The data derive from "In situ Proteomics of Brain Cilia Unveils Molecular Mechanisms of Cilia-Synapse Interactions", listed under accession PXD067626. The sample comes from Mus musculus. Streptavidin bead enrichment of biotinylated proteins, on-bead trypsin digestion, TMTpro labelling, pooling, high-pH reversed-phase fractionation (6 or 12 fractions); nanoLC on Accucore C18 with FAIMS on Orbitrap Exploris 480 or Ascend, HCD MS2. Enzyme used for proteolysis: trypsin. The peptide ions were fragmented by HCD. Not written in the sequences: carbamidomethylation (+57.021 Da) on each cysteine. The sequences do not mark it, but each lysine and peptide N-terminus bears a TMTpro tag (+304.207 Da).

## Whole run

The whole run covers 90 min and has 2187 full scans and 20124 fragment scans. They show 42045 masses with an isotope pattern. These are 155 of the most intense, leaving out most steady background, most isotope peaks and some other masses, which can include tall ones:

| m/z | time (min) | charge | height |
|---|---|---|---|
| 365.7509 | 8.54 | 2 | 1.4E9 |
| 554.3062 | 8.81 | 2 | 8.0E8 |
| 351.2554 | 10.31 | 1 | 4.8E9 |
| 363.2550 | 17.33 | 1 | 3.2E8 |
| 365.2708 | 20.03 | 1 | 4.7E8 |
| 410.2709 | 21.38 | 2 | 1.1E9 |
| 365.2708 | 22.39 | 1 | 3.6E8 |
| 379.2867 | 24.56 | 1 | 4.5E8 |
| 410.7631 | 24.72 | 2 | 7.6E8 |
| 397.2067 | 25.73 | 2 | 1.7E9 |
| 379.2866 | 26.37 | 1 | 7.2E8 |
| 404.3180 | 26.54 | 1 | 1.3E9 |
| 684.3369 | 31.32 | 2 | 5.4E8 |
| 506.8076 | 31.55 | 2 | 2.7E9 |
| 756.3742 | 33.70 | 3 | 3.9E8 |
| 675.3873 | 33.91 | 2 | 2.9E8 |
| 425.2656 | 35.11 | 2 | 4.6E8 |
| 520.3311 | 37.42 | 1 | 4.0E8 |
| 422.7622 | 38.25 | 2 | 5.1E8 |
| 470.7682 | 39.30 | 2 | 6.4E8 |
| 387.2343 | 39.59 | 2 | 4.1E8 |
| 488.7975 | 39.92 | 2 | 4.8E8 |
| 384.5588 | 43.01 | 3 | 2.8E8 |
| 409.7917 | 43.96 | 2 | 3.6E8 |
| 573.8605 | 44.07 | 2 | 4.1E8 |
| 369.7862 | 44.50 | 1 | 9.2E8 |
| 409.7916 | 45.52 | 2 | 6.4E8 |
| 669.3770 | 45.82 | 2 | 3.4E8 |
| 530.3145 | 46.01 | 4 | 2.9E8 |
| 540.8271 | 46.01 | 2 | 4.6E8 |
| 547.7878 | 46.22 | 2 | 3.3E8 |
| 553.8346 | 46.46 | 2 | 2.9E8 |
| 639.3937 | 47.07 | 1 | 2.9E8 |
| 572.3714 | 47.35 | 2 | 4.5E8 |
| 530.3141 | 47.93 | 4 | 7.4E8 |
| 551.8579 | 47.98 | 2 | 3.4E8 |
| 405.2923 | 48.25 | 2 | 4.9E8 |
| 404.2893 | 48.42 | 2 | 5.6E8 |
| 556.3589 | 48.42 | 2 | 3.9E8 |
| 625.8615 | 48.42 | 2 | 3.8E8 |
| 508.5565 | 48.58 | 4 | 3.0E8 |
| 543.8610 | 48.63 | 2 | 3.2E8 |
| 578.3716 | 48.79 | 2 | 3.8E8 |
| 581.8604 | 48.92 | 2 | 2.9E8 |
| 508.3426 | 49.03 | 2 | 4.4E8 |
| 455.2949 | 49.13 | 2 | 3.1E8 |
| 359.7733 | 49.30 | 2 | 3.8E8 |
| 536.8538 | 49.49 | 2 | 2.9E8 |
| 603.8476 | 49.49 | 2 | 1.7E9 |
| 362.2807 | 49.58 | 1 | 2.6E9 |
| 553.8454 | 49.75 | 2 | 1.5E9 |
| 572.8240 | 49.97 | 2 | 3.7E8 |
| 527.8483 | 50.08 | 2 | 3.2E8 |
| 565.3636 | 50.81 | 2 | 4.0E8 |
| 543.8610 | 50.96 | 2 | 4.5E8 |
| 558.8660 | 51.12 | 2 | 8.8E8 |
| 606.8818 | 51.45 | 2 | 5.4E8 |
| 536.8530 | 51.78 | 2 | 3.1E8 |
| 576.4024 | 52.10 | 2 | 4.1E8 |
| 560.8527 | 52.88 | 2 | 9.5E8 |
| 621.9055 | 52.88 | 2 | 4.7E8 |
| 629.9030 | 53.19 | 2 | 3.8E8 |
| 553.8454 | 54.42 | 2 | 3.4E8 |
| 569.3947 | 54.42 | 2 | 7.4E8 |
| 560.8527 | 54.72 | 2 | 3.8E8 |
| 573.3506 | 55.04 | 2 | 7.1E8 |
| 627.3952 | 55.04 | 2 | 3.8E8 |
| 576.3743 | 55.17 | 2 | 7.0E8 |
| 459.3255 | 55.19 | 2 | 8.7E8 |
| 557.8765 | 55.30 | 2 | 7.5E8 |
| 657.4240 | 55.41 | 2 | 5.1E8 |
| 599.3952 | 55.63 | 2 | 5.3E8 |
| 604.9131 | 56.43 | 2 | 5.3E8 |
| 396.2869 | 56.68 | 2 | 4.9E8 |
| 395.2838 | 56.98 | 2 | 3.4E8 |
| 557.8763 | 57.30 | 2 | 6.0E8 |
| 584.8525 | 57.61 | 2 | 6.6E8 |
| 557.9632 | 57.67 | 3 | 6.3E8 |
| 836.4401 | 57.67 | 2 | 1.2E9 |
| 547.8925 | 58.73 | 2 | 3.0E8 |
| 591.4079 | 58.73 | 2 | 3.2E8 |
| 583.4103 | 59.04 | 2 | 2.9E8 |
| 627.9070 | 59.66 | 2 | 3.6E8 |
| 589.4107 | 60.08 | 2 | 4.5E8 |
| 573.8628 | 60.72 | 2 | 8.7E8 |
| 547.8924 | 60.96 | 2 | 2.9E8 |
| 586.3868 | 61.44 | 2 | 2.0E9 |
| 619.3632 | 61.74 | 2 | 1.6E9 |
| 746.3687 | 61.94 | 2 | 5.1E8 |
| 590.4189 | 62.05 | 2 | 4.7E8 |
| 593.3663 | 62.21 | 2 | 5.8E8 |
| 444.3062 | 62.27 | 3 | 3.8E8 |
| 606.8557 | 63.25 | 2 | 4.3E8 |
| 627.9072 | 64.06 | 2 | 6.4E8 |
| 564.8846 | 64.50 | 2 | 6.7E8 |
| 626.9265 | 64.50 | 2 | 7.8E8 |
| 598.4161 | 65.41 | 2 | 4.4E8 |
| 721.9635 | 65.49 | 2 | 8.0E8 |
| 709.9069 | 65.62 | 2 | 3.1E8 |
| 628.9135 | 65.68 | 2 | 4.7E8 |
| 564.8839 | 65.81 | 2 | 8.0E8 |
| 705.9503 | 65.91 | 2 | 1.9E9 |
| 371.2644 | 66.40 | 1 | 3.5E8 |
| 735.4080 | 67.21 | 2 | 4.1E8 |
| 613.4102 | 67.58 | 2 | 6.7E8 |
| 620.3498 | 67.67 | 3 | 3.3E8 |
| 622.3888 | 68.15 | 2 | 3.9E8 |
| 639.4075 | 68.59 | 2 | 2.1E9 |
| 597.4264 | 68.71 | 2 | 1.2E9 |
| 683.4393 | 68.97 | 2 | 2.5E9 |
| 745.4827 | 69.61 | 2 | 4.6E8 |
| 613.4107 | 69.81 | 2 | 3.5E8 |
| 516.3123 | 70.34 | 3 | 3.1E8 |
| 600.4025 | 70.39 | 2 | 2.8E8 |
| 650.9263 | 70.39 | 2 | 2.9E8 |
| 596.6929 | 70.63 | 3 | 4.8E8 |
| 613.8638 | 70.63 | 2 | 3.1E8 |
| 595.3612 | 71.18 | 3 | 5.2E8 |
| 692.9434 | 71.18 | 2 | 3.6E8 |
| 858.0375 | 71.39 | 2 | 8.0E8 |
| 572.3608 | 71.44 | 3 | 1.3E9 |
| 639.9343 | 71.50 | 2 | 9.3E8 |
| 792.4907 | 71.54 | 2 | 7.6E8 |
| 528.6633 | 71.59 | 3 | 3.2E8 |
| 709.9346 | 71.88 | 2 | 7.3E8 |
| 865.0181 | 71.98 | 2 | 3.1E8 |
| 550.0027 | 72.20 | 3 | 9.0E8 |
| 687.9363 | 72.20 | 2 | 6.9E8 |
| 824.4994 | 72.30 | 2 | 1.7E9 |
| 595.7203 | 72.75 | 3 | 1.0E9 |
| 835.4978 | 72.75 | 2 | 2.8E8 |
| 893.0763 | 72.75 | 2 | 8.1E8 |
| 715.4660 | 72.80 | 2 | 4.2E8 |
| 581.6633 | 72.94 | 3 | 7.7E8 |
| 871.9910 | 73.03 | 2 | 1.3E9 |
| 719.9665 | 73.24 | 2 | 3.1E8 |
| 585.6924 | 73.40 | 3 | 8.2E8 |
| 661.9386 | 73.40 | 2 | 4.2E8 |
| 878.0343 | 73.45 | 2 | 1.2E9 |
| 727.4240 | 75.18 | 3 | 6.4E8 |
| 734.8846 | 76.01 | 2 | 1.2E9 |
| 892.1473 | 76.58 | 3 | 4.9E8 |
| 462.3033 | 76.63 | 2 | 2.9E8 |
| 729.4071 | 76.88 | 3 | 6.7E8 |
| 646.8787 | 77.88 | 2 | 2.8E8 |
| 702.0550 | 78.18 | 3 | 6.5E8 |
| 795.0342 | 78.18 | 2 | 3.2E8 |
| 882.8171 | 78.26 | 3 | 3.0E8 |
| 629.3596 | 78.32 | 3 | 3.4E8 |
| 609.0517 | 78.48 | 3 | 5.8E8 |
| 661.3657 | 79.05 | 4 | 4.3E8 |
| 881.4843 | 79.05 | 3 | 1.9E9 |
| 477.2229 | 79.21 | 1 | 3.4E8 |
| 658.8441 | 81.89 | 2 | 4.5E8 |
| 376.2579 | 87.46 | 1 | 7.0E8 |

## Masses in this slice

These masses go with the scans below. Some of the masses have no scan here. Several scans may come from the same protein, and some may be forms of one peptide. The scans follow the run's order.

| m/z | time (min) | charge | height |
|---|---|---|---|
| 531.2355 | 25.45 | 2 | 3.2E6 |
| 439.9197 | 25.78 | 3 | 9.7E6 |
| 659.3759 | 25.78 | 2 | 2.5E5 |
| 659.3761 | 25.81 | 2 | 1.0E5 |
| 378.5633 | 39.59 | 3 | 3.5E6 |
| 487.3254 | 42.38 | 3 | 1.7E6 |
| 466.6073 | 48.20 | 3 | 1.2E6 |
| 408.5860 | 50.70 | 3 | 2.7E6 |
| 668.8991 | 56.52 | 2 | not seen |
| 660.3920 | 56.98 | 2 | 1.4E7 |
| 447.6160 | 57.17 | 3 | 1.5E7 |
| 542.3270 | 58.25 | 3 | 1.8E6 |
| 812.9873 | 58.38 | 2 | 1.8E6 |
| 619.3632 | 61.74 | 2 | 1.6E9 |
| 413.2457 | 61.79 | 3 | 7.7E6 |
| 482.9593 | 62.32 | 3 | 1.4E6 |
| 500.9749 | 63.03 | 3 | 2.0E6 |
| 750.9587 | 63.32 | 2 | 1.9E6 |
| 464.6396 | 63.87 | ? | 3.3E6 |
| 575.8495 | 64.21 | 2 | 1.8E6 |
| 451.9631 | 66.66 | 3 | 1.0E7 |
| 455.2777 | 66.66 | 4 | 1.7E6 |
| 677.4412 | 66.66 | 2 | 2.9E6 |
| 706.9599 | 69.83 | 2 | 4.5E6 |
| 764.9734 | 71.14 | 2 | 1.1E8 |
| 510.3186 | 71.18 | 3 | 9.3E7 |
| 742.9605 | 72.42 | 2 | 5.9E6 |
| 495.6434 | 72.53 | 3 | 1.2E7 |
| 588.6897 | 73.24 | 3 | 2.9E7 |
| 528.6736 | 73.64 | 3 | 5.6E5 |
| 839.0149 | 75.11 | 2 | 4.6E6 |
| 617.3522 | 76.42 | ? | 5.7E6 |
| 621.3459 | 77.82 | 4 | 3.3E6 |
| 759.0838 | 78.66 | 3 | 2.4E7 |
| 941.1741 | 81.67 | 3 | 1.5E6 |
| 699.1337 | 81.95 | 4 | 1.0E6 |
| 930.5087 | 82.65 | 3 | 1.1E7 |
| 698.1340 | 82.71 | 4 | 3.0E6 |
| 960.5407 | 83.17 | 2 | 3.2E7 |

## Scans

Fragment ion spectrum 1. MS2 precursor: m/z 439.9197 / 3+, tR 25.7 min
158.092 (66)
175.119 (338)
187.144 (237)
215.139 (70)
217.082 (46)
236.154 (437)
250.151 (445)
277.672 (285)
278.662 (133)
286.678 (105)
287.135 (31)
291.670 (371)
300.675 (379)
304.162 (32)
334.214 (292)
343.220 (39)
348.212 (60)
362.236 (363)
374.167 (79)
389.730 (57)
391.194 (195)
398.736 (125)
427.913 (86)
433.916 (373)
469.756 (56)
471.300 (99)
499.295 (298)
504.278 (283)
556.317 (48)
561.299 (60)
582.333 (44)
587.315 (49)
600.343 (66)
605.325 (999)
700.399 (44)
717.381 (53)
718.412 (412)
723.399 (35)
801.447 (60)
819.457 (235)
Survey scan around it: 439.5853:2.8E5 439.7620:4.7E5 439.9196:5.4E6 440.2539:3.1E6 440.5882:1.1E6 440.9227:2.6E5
Explained peaks:
175.12: y1
304.16: y2
391.19: y3
504.28: y4
605.33: y5
718.41: y6
819.46: y7
362.24: b1
499.30: b2
250.15: b2(2+)
600.34: b3
300.68: b3(2+)
158.09: y1-NH3
287.14: y2-NH3
374.17: y3-NH3
587.32: y5-H2O
700.40: y6-H2O
801.45: y7-H2O
469.76: y8-H2O(2+)
582.33: b3-H2O
291.67: b3-H2O(2+)
348.21: b4-H2O(2+)
398.74: b5-H2O(2+)
471.30: a2
433.92: parent-H2O(3+)
187.14: int. TL-CO
215.14: int. TL
217.08: int. SE
Leading candidate: GHTLTLSER (prob. 99%)

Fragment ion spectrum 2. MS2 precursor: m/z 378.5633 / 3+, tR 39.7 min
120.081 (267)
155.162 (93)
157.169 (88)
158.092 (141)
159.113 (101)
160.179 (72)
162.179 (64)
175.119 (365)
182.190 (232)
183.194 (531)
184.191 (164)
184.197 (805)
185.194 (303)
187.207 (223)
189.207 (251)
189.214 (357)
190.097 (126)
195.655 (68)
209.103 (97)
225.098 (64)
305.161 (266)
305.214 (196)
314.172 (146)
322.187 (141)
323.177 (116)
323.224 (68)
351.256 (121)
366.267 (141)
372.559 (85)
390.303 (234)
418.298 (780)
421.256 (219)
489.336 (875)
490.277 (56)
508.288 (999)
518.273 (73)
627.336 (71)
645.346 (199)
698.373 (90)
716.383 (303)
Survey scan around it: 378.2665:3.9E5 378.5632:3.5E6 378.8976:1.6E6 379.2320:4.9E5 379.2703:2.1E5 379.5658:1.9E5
Explained peaks:
175.12: y1
322.19: y2
421.26: y3
508.29: y4
645.35: y5
323.18: y5(2+)
716.38: y6
418.30: b1
489.34: b2
158.09: y1-NH3
305.16: y2-NH3
490.28: y4-H2O
627.34: y5-H2O
314.17: y5-H2O(2+)
698.37: y6-H2O
390.30: a1
372.56: parent-H2O(3+)
209.10: int. AH
225.10: int. HS
120.08: Imm-F
305.21: cleaved tag
Leading candidate: IAHSVFR (prob. 99%)

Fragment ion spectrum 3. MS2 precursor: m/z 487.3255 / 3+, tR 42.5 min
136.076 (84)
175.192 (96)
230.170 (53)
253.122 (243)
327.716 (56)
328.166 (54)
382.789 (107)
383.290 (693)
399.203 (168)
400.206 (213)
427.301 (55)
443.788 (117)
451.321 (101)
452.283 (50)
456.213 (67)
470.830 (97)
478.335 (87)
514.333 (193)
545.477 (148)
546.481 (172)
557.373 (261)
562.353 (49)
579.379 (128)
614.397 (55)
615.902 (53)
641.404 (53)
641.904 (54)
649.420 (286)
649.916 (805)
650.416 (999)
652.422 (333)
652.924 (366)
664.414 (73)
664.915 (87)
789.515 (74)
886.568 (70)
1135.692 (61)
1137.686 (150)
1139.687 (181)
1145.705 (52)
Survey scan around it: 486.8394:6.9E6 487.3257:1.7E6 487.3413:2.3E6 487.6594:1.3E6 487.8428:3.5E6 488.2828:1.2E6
Explained peaks:
451.32: y1
579.38: y2
789.52: y4
886.57: y5
443.79: y5(2+)
562.35: y2-NH3
557.37: b2-NH3
327.72: b3-NH3(2+)
Leading candidate: RLPPIQK (prob. 80%)

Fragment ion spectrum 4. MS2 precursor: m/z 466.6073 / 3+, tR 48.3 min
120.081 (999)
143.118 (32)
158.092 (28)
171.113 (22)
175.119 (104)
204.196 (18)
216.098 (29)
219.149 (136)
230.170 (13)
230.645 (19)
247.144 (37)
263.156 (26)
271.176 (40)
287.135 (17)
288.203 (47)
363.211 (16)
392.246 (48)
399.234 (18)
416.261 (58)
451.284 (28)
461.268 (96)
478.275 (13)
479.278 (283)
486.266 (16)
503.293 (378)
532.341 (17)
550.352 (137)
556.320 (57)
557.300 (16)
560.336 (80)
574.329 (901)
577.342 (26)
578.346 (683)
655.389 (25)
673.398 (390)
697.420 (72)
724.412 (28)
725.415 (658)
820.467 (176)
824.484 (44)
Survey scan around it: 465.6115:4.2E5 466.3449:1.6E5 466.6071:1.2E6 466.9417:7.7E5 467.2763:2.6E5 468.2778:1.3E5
Explained peaks:
175.12: y1
288.20: y2
416.26: y3
503.29: y4
574.33: y5
673.40: y6
820.47: y7
392.25: b1
479.28: b2
578.35: b3
725.42: b4
824.48: b5
158.09: y1-NH3
271.18: y2-NH3
399.23: y3-NH3
486.27: y4-NH3
556.32: y5-H2O
557.30: y5-NH3
655.39: y6-H2O
461.27: b2-H2O
560.34: b3-H2O
451.28: a2
550.35: a3
697.42: a4
143.12: int. VA-CO
171.11: int. VA
216.10: int. SQ
219.15: int. VF-CO
247.14: int. VF
287.14: int. ASQ
120.08: Imm-F
Leading candidate: SSVFVASQLR (prob. 99%)

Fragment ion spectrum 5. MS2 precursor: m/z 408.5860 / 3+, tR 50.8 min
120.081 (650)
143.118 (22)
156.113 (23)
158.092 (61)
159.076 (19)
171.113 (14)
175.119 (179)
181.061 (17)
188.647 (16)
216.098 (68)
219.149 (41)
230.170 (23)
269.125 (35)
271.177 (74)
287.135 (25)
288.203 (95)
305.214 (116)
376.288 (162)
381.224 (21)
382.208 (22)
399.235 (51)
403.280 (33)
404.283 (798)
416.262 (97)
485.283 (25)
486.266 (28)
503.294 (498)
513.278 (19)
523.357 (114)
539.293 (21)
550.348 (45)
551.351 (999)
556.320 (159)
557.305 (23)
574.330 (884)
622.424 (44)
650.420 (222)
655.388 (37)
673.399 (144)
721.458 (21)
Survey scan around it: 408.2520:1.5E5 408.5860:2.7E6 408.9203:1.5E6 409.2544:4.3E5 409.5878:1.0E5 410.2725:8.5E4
Relative to scan 4, this peptide measures about 174.06 Da lighter. Recurring here: that scan's y1, y2, y3, y4, y5 and y6. Moved by the same mass: scan 4's b3 to 404.28 (b1 here), b4 to 551.35 (b2 here), b5 to 650.42 (b3 here).
Explained peaks:
175.12: y1
288.20: y2
416.26: y3
503.29: y4
574.33: y5
673.40: y6
404.28: b1
551.35: b2
650.42: b3
721.46: b4
158.09: y1-NH3
271.18: y2-NH3
399.24: y3-NH3
485.28: y4-H2O
486.27: y4-NH3
556.32: y5-H2O
557.31: y5-NH3
655.39: y6-H2O
376.29: a1
523.36: a2
622.42: a3
143.12: int. VA-CO
159.08: int. AS
171.11: int. VA
216.10: int. SQ
269.13: int. ASQ-H2O
287.14: int. ASQ
120.08: Imm-F
305.21: cleaved tag
Leading candidate: VFVASQLR (prob. 99%)

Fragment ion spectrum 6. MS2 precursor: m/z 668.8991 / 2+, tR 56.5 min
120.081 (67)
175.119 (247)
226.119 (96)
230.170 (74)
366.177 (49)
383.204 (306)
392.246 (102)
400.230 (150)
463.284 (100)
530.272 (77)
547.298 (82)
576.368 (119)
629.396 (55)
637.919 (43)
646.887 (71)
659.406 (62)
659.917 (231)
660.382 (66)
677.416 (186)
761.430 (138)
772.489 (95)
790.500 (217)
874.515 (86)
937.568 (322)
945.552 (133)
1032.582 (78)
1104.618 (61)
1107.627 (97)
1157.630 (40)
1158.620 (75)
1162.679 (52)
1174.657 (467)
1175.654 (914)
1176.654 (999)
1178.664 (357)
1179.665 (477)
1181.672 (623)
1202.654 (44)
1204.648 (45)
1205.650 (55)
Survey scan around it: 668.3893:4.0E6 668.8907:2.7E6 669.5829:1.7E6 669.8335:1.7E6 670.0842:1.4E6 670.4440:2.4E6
Explained peaks:
175.12: y1
400.23: y3
547.30: y4
660.38: y5
761.43: y6
874.52: y7
945.55: y8
392.25: b1
463.28: b2
576.37: b3
677.42: b4
790.50: b5
937.57: b6
1162.68: b8
383.20: y3-NH3
530.27: y4-NH3
659.41: b4-H2O
772.49: b5-H2O
120.08: Imm-F
Leading candidate: SAITIFPQR (prob. 99%)

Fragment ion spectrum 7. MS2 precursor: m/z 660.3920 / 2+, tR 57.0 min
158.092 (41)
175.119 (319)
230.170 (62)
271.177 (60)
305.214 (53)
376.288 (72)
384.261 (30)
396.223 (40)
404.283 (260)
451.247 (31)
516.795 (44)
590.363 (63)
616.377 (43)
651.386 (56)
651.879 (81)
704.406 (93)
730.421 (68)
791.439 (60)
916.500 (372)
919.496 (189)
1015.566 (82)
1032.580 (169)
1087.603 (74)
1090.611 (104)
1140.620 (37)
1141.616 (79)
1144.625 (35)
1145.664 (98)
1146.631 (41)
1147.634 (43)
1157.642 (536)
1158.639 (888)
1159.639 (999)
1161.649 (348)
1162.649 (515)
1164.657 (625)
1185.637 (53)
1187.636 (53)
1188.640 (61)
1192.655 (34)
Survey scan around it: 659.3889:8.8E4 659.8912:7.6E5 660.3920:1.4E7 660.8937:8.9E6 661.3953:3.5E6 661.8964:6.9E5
Explained peaks:
175.12: y1
616.38: y5
730.42: y6
916.50: y7
404.28: b1
590.36: b2
704.41: b3
791.44: b4
919.50: b5
1032.58: b6
1145.66: b7
158.09: y1-NH3
271.18: y2-NH3
384.26: y3-NH3
376.29: a1
651.39: parent-H2O(2+)
651.88: parent-NH3(2+)
305.21: cleaved tag
Leading candidate: VWNSQLIR (prob. 99%)

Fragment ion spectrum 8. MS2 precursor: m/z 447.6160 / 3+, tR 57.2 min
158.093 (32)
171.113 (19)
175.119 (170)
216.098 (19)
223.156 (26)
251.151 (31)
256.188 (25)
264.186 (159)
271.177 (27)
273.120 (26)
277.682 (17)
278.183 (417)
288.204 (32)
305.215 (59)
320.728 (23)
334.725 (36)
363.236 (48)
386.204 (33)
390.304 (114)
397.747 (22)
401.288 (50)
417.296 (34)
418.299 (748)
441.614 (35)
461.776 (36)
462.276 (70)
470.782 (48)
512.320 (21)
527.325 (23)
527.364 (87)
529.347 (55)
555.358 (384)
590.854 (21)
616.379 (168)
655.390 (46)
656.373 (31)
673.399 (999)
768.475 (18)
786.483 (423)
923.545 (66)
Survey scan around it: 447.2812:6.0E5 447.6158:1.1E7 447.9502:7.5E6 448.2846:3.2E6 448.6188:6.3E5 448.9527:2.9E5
Explained peaks:
175.12: y1
288.20: y2
401.29: y3
529.35: y4
616.38: y5
673.40: y6
786.48: y7
923.55: y8
462.28: y8(2+)
418.30: b1
555.36: b2
278.18: b2(2+)
334.73: b3(2+)
363.24: b4(2+)
470.78: b6(2+)
527.33: b7(2+)
158.09: y1-NH3
271.18: y2-NH3
512.32: y4-NH3
655.39: y6-H2O
656.37: y6-NH3
768.48: y7-H2O
397.75: b5-H2O(2+)
461.78: b6-H2O(2+)
390.30: a1
527.36: a2
441.61: parent-H2O(3+)
171.11: int. LG
216.10: int. SQ
223.16: int. HL-CO
251.15: int. HL
273.12: int. GSQ
386.20: int. LGSQ
305.22: cleaved tag
Leading candidate: LHLGSQLLR (prob. 99%)

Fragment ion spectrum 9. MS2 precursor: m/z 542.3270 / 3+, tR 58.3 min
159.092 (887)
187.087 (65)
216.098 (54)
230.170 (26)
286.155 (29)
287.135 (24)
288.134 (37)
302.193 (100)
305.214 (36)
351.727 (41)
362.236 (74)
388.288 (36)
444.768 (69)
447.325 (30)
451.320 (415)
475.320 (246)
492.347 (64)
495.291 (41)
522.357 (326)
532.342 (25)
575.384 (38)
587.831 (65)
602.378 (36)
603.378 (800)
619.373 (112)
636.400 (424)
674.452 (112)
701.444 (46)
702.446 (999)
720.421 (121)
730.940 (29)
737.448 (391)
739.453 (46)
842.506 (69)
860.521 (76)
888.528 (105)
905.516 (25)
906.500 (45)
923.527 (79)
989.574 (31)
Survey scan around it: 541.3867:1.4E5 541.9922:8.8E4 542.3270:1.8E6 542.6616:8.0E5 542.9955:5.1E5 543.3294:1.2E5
Explained peaks:
451.32: y1
522.36: y2
636.40: y3
737.45: y4
923.53: y5
362.24: b1
475.32: b2
603.38: b3
702.45: b4
888.53: b5
989.57: b6
619.37: y3-NH3
720.42: y4-NH3
905.52: y5-H2O
906.50: y5-NH3
447.33: a2
575.38: a3
674.45: a4
216.10: int. TN
286.16: int. VW
287.14: int. TNA
288.13: int. WT
159.09: Imm-W
305.21: cleaved tag
Leading candidate: GIQVWTNAK (prob. 99%)

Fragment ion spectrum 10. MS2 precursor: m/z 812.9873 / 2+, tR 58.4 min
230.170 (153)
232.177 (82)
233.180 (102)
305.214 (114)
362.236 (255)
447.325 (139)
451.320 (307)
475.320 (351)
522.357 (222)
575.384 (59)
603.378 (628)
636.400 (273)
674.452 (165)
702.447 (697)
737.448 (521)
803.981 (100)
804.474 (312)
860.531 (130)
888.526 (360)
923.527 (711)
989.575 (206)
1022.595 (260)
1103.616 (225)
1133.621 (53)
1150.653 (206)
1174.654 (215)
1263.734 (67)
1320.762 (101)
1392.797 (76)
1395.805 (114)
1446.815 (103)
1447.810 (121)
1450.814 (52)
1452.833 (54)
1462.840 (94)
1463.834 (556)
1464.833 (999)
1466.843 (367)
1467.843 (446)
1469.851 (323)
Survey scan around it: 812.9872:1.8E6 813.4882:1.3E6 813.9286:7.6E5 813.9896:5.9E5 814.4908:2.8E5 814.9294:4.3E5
Same neutral mass as scan 9, in a different charge state and at about the same time. Shared peaks include that scan's b4, b5, b6, y1, y2, y3, y4 and y5.
Explained peaks:
451.32: y1
522.36: y2
636.40: y3
737.45: y4
923.53: y5
1022.60: y6
1150.65: y7
1263.73: y8
362.24: b1
475.32: b2
603.38: b3
702.45: b4
888.53: b5
989.58: b6
1103.62: b7
1174.65: b8
1133.62: y7-NH3
447.33: a2
575.38: a3
674.45: a4
860.53: a5
803.98: parent-H2O(2+)
804.47: parent-NH3(2+)
305.21: cleaved tag
Leading candidate: GIQVWTNAK (prob. 99%)

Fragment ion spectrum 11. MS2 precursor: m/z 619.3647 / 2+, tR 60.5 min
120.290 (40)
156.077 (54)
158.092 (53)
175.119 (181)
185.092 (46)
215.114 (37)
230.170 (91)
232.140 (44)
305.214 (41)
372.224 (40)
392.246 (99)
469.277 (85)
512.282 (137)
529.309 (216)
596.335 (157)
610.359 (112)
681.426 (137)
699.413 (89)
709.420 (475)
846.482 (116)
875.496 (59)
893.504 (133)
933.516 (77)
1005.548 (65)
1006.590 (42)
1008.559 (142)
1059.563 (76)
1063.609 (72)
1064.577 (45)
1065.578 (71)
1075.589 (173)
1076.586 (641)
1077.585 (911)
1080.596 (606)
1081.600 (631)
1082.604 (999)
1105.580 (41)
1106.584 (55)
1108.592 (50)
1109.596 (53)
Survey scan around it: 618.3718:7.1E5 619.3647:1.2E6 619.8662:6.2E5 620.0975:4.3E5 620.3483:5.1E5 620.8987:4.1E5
Explained peaks:
175.12: y1
232.14: y2
529.31: y5
699.41: y7
846.48: y8
392.25: b1
596.34: b3
709.42: b4
893.50: b6
1006.59: b7
1063.61: b8
158.09: y1-NH3
215.11: y2-NH3
512.28: y5-NH3
875.50: b6-H2O
681.43: a4
610.36: parent-H2O(2+)
305.21: cleaved tag
Leading candidate: SFGLPSIGR (prob. 99%)

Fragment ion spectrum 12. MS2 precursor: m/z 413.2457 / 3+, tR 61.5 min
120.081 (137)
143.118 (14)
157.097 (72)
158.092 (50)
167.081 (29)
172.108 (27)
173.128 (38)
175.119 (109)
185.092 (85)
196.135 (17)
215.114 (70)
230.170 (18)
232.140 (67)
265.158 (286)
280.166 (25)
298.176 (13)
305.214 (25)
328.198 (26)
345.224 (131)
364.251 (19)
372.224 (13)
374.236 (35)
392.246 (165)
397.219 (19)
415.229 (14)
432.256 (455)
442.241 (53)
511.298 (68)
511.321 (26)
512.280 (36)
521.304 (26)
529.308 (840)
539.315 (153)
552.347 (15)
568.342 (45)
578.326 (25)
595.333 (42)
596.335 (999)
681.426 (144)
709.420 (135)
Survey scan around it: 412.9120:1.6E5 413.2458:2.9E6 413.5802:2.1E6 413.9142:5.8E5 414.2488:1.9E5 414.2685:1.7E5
The same neutral mass as scan 11, in a different charge state. The peaks in common include scan 11's b1, b3, b4, y1, y2 and y5.
Explained peaks:
175.12: y1
232.14: y2
345.22: y3
432.26: y4
529.31: y5
265.16: y5(2+)
392.25: b1
539.32: b2
596.34: b3
709.42: b4
158.09: y1-NH3
215.11: y2-NH3
328.20: y3-NH3
415.23: y4-NH3
511.30: y5-H2O
512.28: y5-NH3
521.30: b2-H2O
578.33: b3-H2O
364.25: a1
511.32: a2
568.34: a3
681.43: a4
157.10: int. PS-CO
167.08: int. PS-H2O
185.09: int. PS
280.17: int. LPS-H2O
298.18: int. LPS
120.08: Imm-F
305.21: cleaved tag
Leading candidate: SFGLPSIGR (prob. 99%)

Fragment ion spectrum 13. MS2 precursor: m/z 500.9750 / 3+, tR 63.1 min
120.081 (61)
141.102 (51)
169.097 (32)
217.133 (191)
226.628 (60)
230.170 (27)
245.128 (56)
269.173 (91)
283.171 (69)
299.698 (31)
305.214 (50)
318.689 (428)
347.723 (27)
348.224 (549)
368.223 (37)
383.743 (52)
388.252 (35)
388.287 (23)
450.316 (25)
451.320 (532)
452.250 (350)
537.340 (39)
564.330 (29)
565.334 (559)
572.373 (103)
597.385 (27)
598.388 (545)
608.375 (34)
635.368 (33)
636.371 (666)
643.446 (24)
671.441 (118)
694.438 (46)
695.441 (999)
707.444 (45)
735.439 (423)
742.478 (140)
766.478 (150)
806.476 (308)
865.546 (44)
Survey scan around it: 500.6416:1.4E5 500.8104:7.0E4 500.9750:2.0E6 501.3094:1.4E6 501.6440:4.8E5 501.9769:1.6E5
Explained peaks:
451.32: y1
598.39: y2
299.70: y2(2+)
695.44: y3
348.22: y3(2+)
766.48: y4
383.74: y4(2+)
865.55: y5
452.25: b1
565.33: b2
636.37: b3
735.44: b4
806.48: b5
572.37: b3-CH4SO
671.44: b4-CH4SO
742.48: b5-CH4SO
537.34: a2
608.38: a3
707.44: a4
141.10: int. AP-CO
169.10: int. AP
217.13: int. PF-CO
245.13: int. PF
120.08: Imm-F
305.21: cleaved tag
Leading candidate: M[+15.9949]IAVAPFK (prob. 99%)

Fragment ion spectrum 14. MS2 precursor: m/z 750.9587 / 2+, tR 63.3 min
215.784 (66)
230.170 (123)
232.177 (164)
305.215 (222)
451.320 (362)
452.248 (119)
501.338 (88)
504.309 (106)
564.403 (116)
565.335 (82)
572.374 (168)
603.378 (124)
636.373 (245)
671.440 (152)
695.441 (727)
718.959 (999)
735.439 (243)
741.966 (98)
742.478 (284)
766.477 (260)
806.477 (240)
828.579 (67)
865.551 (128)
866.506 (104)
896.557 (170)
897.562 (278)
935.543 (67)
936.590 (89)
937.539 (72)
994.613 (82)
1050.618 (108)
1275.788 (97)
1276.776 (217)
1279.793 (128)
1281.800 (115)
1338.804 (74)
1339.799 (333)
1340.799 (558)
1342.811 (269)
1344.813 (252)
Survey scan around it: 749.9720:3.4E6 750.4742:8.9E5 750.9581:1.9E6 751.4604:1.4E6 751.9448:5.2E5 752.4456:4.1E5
Same neutral mass as scan 13, in a different charge state and at about the same time. Recurring here: scan 13's b2, b3, b4, b5, y1, y3, y4 and y5.
Explained peaks:
451.32: y1
695.44: y3
766.48: y4
865.55: y5
936.59: y6
452.25: b1
565.34: b2
636.37: b3
735.44: b4
806.48: b5
501.34: b2-CH4SO
572.37: b3-CH4SO
671.44: b4-CH4SO
742.48: b5-CH4SO
718.96: parent-CH4SO(2+)
305.22: cleaved tag
Leading candidate: M[+15.9949]IAVAPFK (prob. 99%)

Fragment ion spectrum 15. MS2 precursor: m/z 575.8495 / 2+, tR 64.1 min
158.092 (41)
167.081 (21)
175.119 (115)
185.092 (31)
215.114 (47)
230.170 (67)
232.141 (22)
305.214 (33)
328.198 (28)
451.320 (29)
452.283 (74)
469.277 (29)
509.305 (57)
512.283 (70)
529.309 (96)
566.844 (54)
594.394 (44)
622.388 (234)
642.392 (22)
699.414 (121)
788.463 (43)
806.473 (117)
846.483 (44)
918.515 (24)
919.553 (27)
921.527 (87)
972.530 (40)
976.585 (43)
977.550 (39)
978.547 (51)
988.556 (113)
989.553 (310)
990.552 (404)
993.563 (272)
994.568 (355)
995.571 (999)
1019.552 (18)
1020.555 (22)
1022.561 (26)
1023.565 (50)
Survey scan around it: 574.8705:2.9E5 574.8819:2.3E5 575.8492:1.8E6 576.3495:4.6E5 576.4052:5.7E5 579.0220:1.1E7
Against scan 11, the neutral mass is about 87.03 Da lighter. The peaks in common include scan 11's y1, y2, y5 and y7. Moved by the same mass: scan 11's b3 to 509.31 (b2 here), b4 to 622.39 (b3 here), b6 to 806.47 (b5 here), b7 to 919.55 (b6 here), b8 to 976.59 (b7 here).
Explained peaks:
175.12: y1
232.14: y2
529.31: y5
642.39: y6
699.41: y7
452.28: b1
509.31: b2
622.39: b3
806.47: b5
919.55: b6
976.59: b7
158.09: y1-NH3
215.11: y2-NH3
328.20: y3-NH3
512.28: y5-NH3
788.46: b5-H2O
594.39: a3
566.84: parent-H2O(2+)
305.21: cleaved tag
Leading candidate: FGLPSIGR (prob. 99%)

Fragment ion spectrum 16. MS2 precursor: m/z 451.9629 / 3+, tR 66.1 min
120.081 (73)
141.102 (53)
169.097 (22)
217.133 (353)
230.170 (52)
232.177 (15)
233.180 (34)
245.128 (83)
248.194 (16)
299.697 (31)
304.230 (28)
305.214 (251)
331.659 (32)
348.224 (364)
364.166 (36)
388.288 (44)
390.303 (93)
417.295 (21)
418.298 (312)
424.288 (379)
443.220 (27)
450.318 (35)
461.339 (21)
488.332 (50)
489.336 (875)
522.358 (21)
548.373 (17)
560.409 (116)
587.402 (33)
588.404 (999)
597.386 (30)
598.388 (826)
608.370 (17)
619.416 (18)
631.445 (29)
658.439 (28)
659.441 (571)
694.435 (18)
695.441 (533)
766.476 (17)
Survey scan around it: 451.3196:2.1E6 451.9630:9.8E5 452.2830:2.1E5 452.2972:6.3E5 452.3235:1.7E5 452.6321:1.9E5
Relative to scan 14, this peptide measures about 147.04 Da lighter. Recurring here: that scan's y3 and y4. Moved by the same mass: that scan's b2 to 418.30 (b1 here), b3 to 489.34 (b2 here), b4 to 588.40 (b3 here), b5 to 659.44 (b4 here).
Explained peaks:
598.39: y2
299.70: y2(2+)
695.44: y3
348.22: y3(2+)
766.48: y4
418.30: b1
489.34: b2
588.40: b3
659.44: b4
390.30: a1
461.34: a2
560.41: a3
631.45: a4
141.10: int. AP-CO
169.10: int. AP
217.13: int. PF-CO
245.13: int. PF
120.08: Imm-F
305.21: cleaved tag
Leading candidate: IAVAPFK (prob. 95%)

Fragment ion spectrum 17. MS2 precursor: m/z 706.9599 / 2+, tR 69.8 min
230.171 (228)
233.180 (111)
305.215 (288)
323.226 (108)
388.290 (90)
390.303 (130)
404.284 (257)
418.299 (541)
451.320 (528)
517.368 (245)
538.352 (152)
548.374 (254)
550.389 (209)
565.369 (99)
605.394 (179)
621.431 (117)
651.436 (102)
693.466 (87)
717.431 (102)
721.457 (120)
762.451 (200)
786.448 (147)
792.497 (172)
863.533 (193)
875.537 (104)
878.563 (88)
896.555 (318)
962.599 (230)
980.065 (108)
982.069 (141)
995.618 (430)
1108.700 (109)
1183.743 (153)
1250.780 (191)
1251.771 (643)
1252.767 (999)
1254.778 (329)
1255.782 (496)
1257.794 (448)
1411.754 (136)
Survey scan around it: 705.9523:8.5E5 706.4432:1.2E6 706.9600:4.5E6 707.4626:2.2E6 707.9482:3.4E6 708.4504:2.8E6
Explained peaks:
451.32: y1
550.39: y2
621.43: y3
896.56: y6
995.62: y7
418.30: b1
517.37: b2
721.46: b4
792.50: b5
863.53: b6
962.60: b7
390.30: a1
693.47: a4
305.22: cleaved tag
Leading candidate: IVGFAAVK (prob. 99%)

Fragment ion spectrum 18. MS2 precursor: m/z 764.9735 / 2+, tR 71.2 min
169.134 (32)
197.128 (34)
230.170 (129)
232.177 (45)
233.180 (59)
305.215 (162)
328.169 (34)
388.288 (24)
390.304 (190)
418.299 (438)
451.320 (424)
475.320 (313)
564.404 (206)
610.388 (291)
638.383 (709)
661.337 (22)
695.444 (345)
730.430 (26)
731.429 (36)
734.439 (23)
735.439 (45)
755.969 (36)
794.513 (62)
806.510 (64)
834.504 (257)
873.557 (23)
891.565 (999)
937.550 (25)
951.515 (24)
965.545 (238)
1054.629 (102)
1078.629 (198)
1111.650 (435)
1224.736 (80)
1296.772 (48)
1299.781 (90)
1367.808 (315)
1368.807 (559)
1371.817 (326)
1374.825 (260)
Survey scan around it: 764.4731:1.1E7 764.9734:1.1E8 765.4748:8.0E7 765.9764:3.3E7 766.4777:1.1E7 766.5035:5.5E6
Explained peaks:
451.32: y1
564.40: y2
695.44: y3
794.51: y4
891.57: y5
1054.63: y6
1111.65: y7
418.30: b1
475.32: b2
638.38: b3
735.44: b4
834.50: b5
965.55: b6
1078.63: b7
390.30: a1
610.39: a3
806.51: a5
937.55: a6
755.97: parent-H2O(2+)
169.13: int. PV-CO
197.13: int. PV
328.17: int. PVM
305.22: cleaved tag
Leading candidate: IGYPVMIK (prob. 99%)

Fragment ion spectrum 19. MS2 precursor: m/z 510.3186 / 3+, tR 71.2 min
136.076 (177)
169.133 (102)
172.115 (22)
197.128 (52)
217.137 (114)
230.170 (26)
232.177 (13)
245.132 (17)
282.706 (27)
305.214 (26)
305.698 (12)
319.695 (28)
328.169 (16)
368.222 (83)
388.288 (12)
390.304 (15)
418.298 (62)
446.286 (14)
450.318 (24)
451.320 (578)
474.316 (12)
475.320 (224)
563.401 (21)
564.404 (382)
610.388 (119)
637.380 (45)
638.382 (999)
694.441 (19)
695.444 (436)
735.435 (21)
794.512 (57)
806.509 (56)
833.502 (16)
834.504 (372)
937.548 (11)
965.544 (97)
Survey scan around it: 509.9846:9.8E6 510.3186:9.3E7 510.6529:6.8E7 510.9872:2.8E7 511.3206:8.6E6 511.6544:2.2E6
Same neutral mass as scan 18, at another charge and at about the same time. The peaks in common include scan 18's b3, b4, b5, b6, y1, y2, y3 and y4.
Explained peaks:
451.32: y1
564.40: y2
282.71: y2(2+)
695.44: y3
794.51: y4
446.29: y5(2+)
418.30: b1
475.32: b2
638.38: b3
735.44: b4
834.50: b5
965.54: b6
390.30: a1
610.39: a3
806.51: a5
937.55: a6
169.13: int. PV-CO
197.13: int. PV
217.14: int. MI-CO
245.13: int. MI
328.17: int. PVM
136.08: Imm-Y
305.21: cleaved tag
Leading candidate: IGYPVMIK (prob. 99%)

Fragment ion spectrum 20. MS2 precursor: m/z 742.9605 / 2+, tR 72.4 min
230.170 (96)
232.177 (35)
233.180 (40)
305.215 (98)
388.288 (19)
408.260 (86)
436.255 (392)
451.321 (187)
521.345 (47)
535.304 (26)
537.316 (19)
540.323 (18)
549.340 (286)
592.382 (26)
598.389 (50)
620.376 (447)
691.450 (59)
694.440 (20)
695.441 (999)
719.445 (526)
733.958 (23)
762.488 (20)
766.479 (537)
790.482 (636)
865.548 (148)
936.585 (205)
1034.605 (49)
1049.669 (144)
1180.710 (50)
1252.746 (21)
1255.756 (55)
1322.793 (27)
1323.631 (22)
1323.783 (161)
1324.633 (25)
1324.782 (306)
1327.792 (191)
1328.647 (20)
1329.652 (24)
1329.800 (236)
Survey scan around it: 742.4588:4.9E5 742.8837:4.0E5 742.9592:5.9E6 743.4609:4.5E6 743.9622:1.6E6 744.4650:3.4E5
Relative to scan 14, the neutral mass is about 16.00 Da lighter. Shared peaks include that scan's y1, y3, y4, y5 and y6. Shifted by that mass: that scan's b1 to 436.26, b2 to 549.34, b3 to 620.38, b4 to 719.45, b5 to 790.48.
Explained peaks:
451.32: y1
598.39: y2
695.44: y3
766.48: y4
865.55: y5
936.59: y6
1049.67: y7
436.26: b1
549.34: b2
620.38: b3
719.45: b4
790.48: b5
1034.61: b7
408.26: a1
521.35: a2
592.38: a3
691.45: a4
762.49: a5
733.96: parent-H2O(2+)
305.22: cleaved tag
Leading candidate: MIAVAPFK (prob. 99%)

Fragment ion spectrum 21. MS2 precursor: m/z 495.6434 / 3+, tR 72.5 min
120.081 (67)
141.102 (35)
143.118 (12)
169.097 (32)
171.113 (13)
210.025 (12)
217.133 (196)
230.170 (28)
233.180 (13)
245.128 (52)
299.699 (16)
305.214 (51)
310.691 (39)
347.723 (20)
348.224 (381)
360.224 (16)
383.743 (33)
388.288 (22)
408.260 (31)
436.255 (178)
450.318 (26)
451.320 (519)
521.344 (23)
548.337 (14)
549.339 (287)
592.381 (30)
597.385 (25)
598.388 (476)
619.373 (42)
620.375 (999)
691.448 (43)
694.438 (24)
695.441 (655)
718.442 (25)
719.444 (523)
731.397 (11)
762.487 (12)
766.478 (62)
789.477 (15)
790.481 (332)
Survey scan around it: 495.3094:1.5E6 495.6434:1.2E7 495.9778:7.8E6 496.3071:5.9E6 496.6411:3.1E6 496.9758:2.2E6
Same neutral mass as scan 20, in a different charge state and at about the same time. Shared peaks include that scan's b2, b3, b4, b5, y1, y2, y3 and y4.
Explained peaks:
451.32: y1
598.39: y2
299.70: y2(2+)
695.44: y3
348.22: y3(2+)
766.48: y4
383.74: y4(2+)
436.26: b1
549.34: b2
620.38: b3
719.44: b4
790.48: b5
408.26: a1
521.34: a2
592.38: a3
691.45: a4
762.49: a5
141.10: int. AP-CO
143.12: int. AV-CO
169.10: int. AP
171.11: int. AV
217.13: int. PF-CO
245.13: int. PF
120.08: Imm-F
305.21: cleaved tag
Leading candidate: MIAVAPFK (prob. 99%)

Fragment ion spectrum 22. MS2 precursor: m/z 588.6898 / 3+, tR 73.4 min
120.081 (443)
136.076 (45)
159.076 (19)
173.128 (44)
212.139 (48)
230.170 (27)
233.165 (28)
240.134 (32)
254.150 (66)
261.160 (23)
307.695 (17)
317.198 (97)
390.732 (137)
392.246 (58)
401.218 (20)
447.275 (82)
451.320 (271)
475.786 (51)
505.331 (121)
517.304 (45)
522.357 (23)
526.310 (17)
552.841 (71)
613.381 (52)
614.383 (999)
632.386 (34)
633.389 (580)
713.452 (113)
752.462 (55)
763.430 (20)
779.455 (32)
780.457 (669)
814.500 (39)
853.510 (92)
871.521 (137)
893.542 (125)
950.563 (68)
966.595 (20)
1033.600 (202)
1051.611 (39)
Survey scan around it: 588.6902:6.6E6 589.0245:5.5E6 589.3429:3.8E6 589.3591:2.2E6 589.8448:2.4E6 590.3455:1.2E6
Explained peaks:
451.32: y1
614.38: y2
307.70: y2(2+)
713.45: y3
814.50: y4
871.52: y5
392.25: b1
505.33: b2
633.39: b3
780.46: b4
893.54: b5
950.56: b6
1051.61: b7
853.51: y5-H2O
966.60: y6-H2O
763.43: b4-NH3
1033.60: b7-H2O
752.46: a4
159.08: int. GT
233.17: int. FL-CO
261.16: int. FL
120.08: Imm-F
136.08: Imm-Y
Leading candidate: SIQFLGTVYK (prob. 99%)

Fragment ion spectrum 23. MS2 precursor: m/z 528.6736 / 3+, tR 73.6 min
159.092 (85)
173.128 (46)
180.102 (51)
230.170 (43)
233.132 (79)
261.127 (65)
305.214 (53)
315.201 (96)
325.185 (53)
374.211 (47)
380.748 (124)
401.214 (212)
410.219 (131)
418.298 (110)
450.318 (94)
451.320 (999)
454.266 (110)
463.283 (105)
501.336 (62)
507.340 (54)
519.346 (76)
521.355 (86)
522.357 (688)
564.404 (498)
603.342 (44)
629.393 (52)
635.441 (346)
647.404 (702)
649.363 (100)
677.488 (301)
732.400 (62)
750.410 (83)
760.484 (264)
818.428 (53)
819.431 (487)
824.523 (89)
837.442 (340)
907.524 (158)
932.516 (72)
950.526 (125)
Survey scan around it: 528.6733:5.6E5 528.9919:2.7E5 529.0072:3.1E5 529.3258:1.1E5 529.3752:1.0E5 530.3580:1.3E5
Explained peaks:
451.32: y1
564.40: y2
677.49: y3
824.52: y4
418.30: b1
519.35: b2
647.40: b3
760.48: b4
907.52: b5
501.34: b2-H2O
629.39: b3-H2O
507.34: parent-CH4SO(3+)
233.13: int. IM[+15.9949]-CO
261.13: int. IM[+15.9949]
374.21: int. IM[+15.9949]L
305.21: cleaved tag
Leading candidate: LTQIM[+15.9949]LLK (prob. 99%)

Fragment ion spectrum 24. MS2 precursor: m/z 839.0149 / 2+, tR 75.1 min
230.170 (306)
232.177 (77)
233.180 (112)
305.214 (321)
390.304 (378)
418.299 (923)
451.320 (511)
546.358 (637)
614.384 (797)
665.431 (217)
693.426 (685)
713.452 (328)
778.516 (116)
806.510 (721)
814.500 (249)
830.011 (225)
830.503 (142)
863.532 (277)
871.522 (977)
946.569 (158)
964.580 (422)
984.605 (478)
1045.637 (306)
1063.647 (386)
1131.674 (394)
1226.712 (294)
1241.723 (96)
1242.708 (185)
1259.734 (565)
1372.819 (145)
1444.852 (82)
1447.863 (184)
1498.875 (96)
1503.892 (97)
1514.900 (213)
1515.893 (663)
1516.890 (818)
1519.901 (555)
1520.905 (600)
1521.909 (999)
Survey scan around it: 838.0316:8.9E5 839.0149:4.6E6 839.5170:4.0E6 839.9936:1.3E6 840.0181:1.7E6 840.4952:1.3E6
Against scan 22, this peptide measures about 87.03 Da lighter. Recurring here: that scan's y1, y2, y3, y4 and y5. Shifted by that mass: that scan's b2 to 418.30 (b1 here), b3 to 546.36 (b2 here), b4 to 693.43 (b3 here), b5 to 806.51 (b4 here), b6 to 863.53 (b5 here).
Explained peaks:
451.32: y1
614.38: y2
713.45: y3
814.50: y4
871.52: y5
984.61: y6
1131.67: y7
1259.73: y8
418.30: b1
546.36: b2
693.43: b3
806.51: b4
863.53: b5
964.58: b6
1063.65: b7
1226.71: b8
1241.72: y8-H2O
1242.71: y8-NH3
946.57: b6-H2O
1045.64: b7-H2O
390.30: a1
665.43: a3
778.52: a4
830.01: parent-H2O(2+)
830.50: parent-NH3(2+)
305.21: cleaved tag
Leading candidate: IQFLGTVYK (prob. 99%)

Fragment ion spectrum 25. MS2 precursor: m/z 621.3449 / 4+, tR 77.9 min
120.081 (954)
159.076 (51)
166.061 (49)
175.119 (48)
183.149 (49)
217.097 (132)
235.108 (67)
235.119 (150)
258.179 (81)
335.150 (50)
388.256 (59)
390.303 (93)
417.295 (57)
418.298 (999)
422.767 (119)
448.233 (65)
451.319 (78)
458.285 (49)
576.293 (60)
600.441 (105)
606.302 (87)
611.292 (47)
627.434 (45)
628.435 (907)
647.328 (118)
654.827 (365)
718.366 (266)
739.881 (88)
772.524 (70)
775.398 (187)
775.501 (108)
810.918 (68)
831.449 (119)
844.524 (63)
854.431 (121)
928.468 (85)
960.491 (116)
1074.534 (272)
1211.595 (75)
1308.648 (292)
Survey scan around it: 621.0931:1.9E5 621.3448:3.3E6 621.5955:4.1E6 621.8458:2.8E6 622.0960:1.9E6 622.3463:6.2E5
Explained peaks:
175.12: y1
335.15: y2
448.23: y3
576.29: y4
647.33: y5
718.37: y6
831.45: y7
960.49: y8
1074.53: y9
1211.60: y10
606.30: y10(2+)
1308.65: y11
654.83: y11(2+)
739.88: y13(2+)
775.40: y14(2+)
810.92: y15(2+)
854.43: y16(2+)
418.30: b1
628.44: b3
775.50: b4
844.52: b5-H2O
390.30: a1
600.44: a3
159.08: int. SA
217.10: int. FS-H2O
235.11: int. FS
235.12: int. PH
120.08: Imm-F
Leading candidate: IPIFSAAGLPHNEIAAQICR (prob. 99%)

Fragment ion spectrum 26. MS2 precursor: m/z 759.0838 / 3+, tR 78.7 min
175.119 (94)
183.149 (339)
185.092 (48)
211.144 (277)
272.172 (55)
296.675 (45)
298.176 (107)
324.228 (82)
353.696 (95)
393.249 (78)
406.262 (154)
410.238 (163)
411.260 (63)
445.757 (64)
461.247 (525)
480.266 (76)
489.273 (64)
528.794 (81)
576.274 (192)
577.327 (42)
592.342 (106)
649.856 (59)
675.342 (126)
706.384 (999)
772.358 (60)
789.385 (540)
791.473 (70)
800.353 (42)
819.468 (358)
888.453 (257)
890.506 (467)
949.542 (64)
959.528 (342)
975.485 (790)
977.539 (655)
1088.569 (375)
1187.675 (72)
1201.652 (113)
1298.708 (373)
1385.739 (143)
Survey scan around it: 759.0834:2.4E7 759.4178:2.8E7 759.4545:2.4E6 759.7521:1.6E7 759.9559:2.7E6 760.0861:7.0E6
Explained peaks:
175.12: y1
461.25: y4
576.27: y5
675.34: y6
789.39: y7
888.45: y8
975.49: y9
1088.57: y10
1201.65: y11
1298.71: y12
649.86: y12(2+)
1385.74: y13
406.26: b1
592.34: b2
706.38: b3
819.47: b4
890.51: b5
977.54: b6
1187.68: b8
772.36: y7-NH3
959.53: b6-H2O
791.47: a4
949.54: a6
183.15: int. PL-CO
185.09: int. SP
211.14: int. PL
298.18: int. SPL
324.23: int. PLL
411.26: int. SPLL
Leading candidate: TWNLASPLLSVNVDGTQR (prob. 99%)

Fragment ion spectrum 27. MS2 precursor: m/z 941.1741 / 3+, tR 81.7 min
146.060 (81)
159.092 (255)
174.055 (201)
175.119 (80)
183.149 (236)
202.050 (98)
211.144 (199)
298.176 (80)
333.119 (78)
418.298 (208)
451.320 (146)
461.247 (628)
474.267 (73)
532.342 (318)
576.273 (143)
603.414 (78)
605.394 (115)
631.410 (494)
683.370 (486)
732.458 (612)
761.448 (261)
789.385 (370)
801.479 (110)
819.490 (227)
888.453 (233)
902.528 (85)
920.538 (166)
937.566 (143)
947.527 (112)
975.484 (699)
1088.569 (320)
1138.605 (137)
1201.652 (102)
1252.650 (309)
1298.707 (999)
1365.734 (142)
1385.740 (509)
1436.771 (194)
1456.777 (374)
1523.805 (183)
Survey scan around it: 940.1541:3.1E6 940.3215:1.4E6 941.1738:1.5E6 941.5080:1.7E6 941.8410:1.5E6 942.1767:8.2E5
Relative to scan 26, this peptide measures about 546.27 Da heavier. The peaks in common include that scan's y5, y7, y8, y9, y10, y11, y12 and y13. Shifted by that mass: scan 26's b2 to 1138.61 (b7 here), b3 to 1252.65 (b8 here), b4 to 1365.73 (b9 here), b5 to 1436.77 (b10 here), b6 to 1523.81 (b11 here).
Explained peaks:
175.12: y1
461.25: y4
576.27: y5
789.39: y7
888.45: y8
975.48: y9
1088.57: y10
1201.65: y11
1298.71: y12
1385.74: y13
1456.78: y14
418.30: b1
532.34: b2
631.41: b3
732.46: b4
819.49: b5
920.54: b6
1138.61: b7
1252.65: b8
1365.73: b9
1436.77: b10
1523.81: b11
801.48: b5-H2O
902.53: b6-H2O
603.41: a3
183.15: int. PL-CO
211.14: int. PL
298.18: int. SPL
333.12: int. W[+31.9898]N
159.09: Imm-W
Leading candidate: LNVTSTW[+31.9898]NLASPLLSVNVDGTQR (prob. 90%)

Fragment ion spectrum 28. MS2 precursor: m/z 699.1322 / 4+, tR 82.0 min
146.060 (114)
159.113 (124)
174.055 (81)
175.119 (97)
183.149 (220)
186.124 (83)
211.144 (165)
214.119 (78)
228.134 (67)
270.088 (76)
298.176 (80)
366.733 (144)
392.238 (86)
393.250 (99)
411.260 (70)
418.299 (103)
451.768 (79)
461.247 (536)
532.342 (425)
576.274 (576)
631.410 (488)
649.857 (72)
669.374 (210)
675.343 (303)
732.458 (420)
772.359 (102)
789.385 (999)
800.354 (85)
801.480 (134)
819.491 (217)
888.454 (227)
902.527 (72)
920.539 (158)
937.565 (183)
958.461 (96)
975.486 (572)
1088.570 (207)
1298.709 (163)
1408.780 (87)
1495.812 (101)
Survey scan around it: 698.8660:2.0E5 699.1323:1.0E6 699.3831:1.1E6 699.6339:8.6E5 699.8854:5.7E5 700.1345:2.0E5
Compared with scan 27, the neutral mass is about 28.00 Da lighter. Recurring here: that scan's y1, y4, y5, y7, y8, y9, y10 and y12. Moved by the same mass: that scan's b10 to 1408.78, b11 to 1495.81.
Explained peaks:
175.12: y1
461.25: y4
576.27: y5
675.34: y6
789.39: y7
888.45: y8
975.49: y9
1088.57: y10
1298.71: y12
649.86: y12(2+)
418.30: b1
532.34: b2
631.41: b3
732.46: b4
819.49: b5
920.54: b6
1408.78: b10
1495.81: b11
772.36: y7-NH3
958.46: y9-NH3
801.48: b5-H2O
902.53: b6-H2O
183.15: int. PL-CO
186.12: int. NV-CO
211.14: int. PL
214.12: int. NV
228.13: int. NL
298.18: int. SPL
411.26: int. SPLL
Leading candidate: LNVTSTW[+3.9949]NLASPLLSVNVDGTQR (prob. 85%)

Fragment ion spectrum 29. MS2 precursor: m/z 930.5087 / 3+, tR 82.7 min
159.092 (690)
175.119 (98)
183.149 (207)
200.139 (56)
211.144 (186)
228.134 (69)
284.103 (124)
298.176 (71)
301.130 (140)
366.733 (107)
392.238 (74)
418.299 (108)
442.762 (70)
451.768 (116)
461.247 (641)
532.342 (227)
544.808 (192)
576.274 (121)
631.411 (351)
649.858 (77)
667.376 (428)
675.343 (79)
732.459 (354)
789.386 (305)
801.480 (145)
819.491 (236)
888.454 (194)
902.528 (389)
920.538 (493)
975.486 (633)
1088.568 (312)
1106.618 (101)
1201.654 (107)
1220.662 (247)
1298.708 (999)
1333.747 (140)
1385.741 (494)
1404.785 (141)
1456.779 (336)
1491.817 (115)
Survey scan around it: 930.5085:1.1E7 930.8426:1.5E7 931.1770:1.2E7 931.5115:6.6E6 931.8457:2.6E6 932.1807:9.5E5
Compared with scan 28, this peptide measures about 4.00 Da lighter. Recurring here: scan 28's y5, y6, y7, y8, y9, y10, y12 and y12(2+). Moved by the same mass: that scan's b10 to 1404.79, b11 to 1491.82.
Explained peaks:
175.12: y1
461.25: y4
576.27: y5
675.34: y6
789.39: y7
888.45: y8
975.49: y9
1088.57: y10
1201.65: y11
1298.71: y12
649.86: y12(2+)
1385.74: y13
1456.78: y14
418.30: b1
532.34: b2
631.41: b3
732.46: b4
819.49: b5
920.54: b6
1106.62: b7
1220.66: b8
1333.75: b9
1404.79: b10
1491.82: b11
801.48: b5-H2O
902.53: b6-H2O
183.15: int. PL-CO
200.14: int. NL-CO
211.14: int. PL
228.13: int. NL
298.18: int. SPL
301.13: int. WN
159.09: Imm-W
Leading candidate: LNVTSTWNLASPLLSVNVDGTQR (prob. 99%)

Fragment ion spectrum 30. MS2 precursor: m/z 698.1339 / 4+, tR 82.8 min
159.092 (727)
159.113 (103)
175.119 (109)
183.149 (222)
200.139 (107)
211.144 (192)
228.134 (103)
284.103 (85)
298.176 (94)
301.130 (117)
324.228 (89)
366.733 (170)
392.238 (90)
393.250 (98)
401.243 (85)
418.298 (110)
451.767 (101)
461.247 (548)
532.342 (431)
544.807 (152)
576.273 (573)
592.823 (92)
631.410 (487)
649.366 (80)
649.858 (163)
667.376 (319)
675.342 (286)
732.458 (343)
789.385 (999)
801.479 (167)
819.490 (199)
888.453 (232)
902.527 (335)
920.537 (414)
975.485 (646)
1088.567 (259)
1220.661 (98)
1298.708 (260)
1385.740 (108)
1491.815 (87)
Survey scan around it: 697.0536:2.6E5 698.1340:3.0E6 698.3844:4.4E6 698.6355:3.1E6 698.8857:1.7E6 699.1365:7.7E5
Same neutral mass as scan 29, at another charge and at about the same time. Recurring here: that scan's y6, y7, y8, y9, y10, y12, y12(2+) and y13.
Explained peaks:
175.12: y1
461.25: y4
576.27: y5
675.34: y6
789.39: y7
888.45: y8
975.49: y9
1088.57: y10
1298.71: y12
649.86: y12(2+)
1385.74: y13
418.30: b1
532.34: b2
631.41: b3
732.46: b4
819.49: b5
920.54: b6
1220.66: b8
1491.82: b11
592.82: y11-NH3(2+)
801.48: b5-H2O
902.53: b6-H2O
183.15: int. PL-CO
200.14: int. NL-CO
211.14: int. PL
228.13: int. NL
298.18: int. SPL
301.13: int. WN
324.23: int. PLL
159.09: Imm-W
Leading candidate: LNVTSTWNLASPLLSVNVDGTQR (prob. 99%)

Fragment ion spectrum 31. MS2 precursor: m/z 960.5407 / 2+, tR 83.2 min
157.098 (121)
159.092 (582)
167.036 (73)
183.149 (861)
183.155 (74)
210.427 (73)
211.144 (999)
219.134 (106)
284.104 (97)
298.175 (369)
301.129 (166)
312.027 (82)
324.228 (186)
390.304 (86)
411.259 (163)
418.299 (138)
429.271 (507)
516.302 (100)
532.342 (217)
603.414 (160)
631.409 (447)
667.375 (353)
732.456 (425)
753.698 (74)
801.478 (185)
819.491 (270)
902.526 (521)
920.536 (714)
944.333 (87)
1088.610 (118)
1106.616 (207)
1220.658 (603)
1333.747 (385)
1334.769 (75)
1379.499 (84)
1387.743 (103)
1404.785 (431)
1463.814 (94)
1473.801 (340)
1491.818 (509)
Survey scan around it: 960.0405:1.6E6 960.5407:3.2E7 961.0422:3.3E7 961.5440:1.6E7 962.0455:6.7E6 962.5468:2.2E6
Against scan 29, the neutral mass is about 869.44 Da lighter. Recurring here: that scan's b4, b5, b6, b7, b8, b9, b10 and b11. Shifted by that mass: that scan's y10 to 219.13 (y2 here), y12 to 429.27 (y4 here), y13 to 516.30 (y5 here).
Explained peaks:
219.13: y2
429.27: y4
516.30: y5
418.30: b1
532.34: b2
631.41: b3
732.46: b4
819.49: b5
920.54: b6
1106.62: b7
1220.66: b8
1333.75: b9
1404.79: b10
1491.82: b11
411.26: y4-H2O
801.48: b5-H2O
902.53: b6-H2O
1088.61: b7-H2O
1387.74: b10-NH3
1473.80: b11-H2O
390.30: a1
603.41: a3
1463.81: a11
183.15: int. PL-CO
211.14: int. PL
298.18: int. SPL
301.13: int. WN
324.23: int. PLL
159.09: Imm-W
Leading candidate: LNVTSTWNLASPLLS (prob. 99%)

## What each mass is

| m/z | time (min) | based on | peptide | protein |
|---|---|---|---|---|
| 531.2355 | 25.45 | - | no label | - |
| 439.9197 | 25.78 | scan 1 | GHTLTLSER | Pcca |
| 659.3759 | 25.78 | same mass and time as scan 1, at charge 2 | GHTLTLSER | Pcca |
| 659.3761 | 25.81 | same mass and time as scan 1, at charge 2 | GHTLTLSER | Pcca |
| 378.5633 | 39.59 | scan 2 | IAHSVFR | Slc27a1 |
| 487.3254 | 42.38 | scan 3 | RLPPIQK (uncertain) | Sbf1 (or a close relative), if the peptide is right |
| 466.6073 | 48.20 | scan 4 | SSVFVASQLR | Pcca |
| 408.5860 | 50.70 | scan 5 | VFVASQLR | Pcca |
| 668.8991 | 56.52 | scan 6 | SAITIFPQR | Nos1 |
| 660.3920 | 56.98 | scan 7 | VWNSQLIR | Nos1 |
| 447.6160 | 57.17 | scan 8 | LHLGSQLLR | Psmd11 |
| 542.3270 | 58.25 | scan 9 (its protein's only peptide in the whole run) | GIQVWTNAK | Snx4 (rests on one peptide) |
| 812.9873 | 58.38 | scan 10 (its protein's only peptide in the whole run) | GIQVWTNAK | Snx4 (rests on one peptide) |
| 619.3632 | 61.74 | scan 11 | SFGLPSIGR | Pcca |
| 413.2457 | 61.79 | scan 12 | SFGLPSIGR | Pcca |
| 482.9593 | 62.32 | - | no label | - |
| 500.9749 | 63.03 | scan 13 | M[+15.9949]IAVAPFK | Gsta4 |
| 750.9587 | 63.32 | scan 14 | M[+15.9949]IAVAPFK | Gsta4 |
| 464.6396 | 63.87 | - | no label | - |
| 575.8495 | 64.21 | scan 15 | FGLPSIGR | Pcca |
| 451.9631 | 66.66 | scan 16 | IAVAPFK | Gsta4 |
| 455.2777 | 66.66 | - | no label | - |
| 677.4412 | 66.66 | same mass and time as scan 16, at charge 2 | IAVAPFK | Gsta4 |
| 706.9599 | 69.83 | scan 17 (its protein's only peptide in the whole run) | IVGFAAVK | Syne1 (rests on one peptide) |
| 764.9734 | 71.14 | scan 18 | IGYPVMIK | Pcca (or a close relative) |
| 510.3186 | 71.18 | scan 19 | IGYPVMIK | Pcca (or a close relative) |
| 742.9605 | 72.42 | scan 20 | MIAVAPFK | Gsta4 |
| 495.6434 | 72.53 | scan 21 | MIAVAPFK | Gsta4 |
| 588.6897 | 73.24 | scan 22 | SIQFLGTVYK | Pcca |
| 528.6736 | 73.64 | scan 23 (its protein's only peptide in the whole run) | LTQIM[+15.9949]LLK | Efr3b (rests on one peptide) |
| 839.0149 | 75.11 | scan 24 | IQFLGTVYK | Pcca |
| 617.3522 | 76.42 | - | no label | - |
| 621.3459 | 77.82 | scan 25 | IPIFSAAGLPHNEIAAQICR | Atp6v1b2 (or a close relative) |
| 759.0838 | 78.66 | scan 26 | TWNLASPLLSVNVDGTQR | Pcca |
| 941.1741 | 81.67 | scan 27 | LNVTSTW[+31.9898]NLASPLLSVNVDGTQR | Pcca |
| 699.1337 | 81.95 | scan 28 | LNVTSTW[+3.9949]NLASPLLSVNVDGTQR | Pcca |
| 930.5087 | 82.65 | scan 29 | LNVTSTWNLASPLLSVNVDGTQR | Pcca |
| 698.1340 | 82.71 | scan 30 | LNVTSTWNLASPLLSVNVDGTQR | Pcca |
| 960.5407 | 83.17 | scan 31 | LNVTSTWNLASPLLS | Pcca |

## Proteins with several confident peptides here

- Scans 1, 4, 5, 11, 12, 15, 18, 19, 22, 24, 26, 27, 28, 29, 30 and 31: 11 peptides of Propionyl-CoA carboxylase alpha chain, mitochondrial (Pcca, Q91ZA3). These scans cover residues 208-215, 404-412, 510-518, 526-535, 586-608 and 622-631 of its 724 residues. 1 of the peptides could also come from a close relative.
- Scans 6 and 7: 2 peptides of Nitric oxide synthase 1 (Nos1, Q9Z0J4). These scans cover residues 457-465 and 474-481 of its 1429 residues.
- Scans 13, 14, 16, 20 and 21: 2 peptides of Glutathione S-transferase A4 (Gsta4, P24472). These scans cover residues 105-112 of its 222 residues.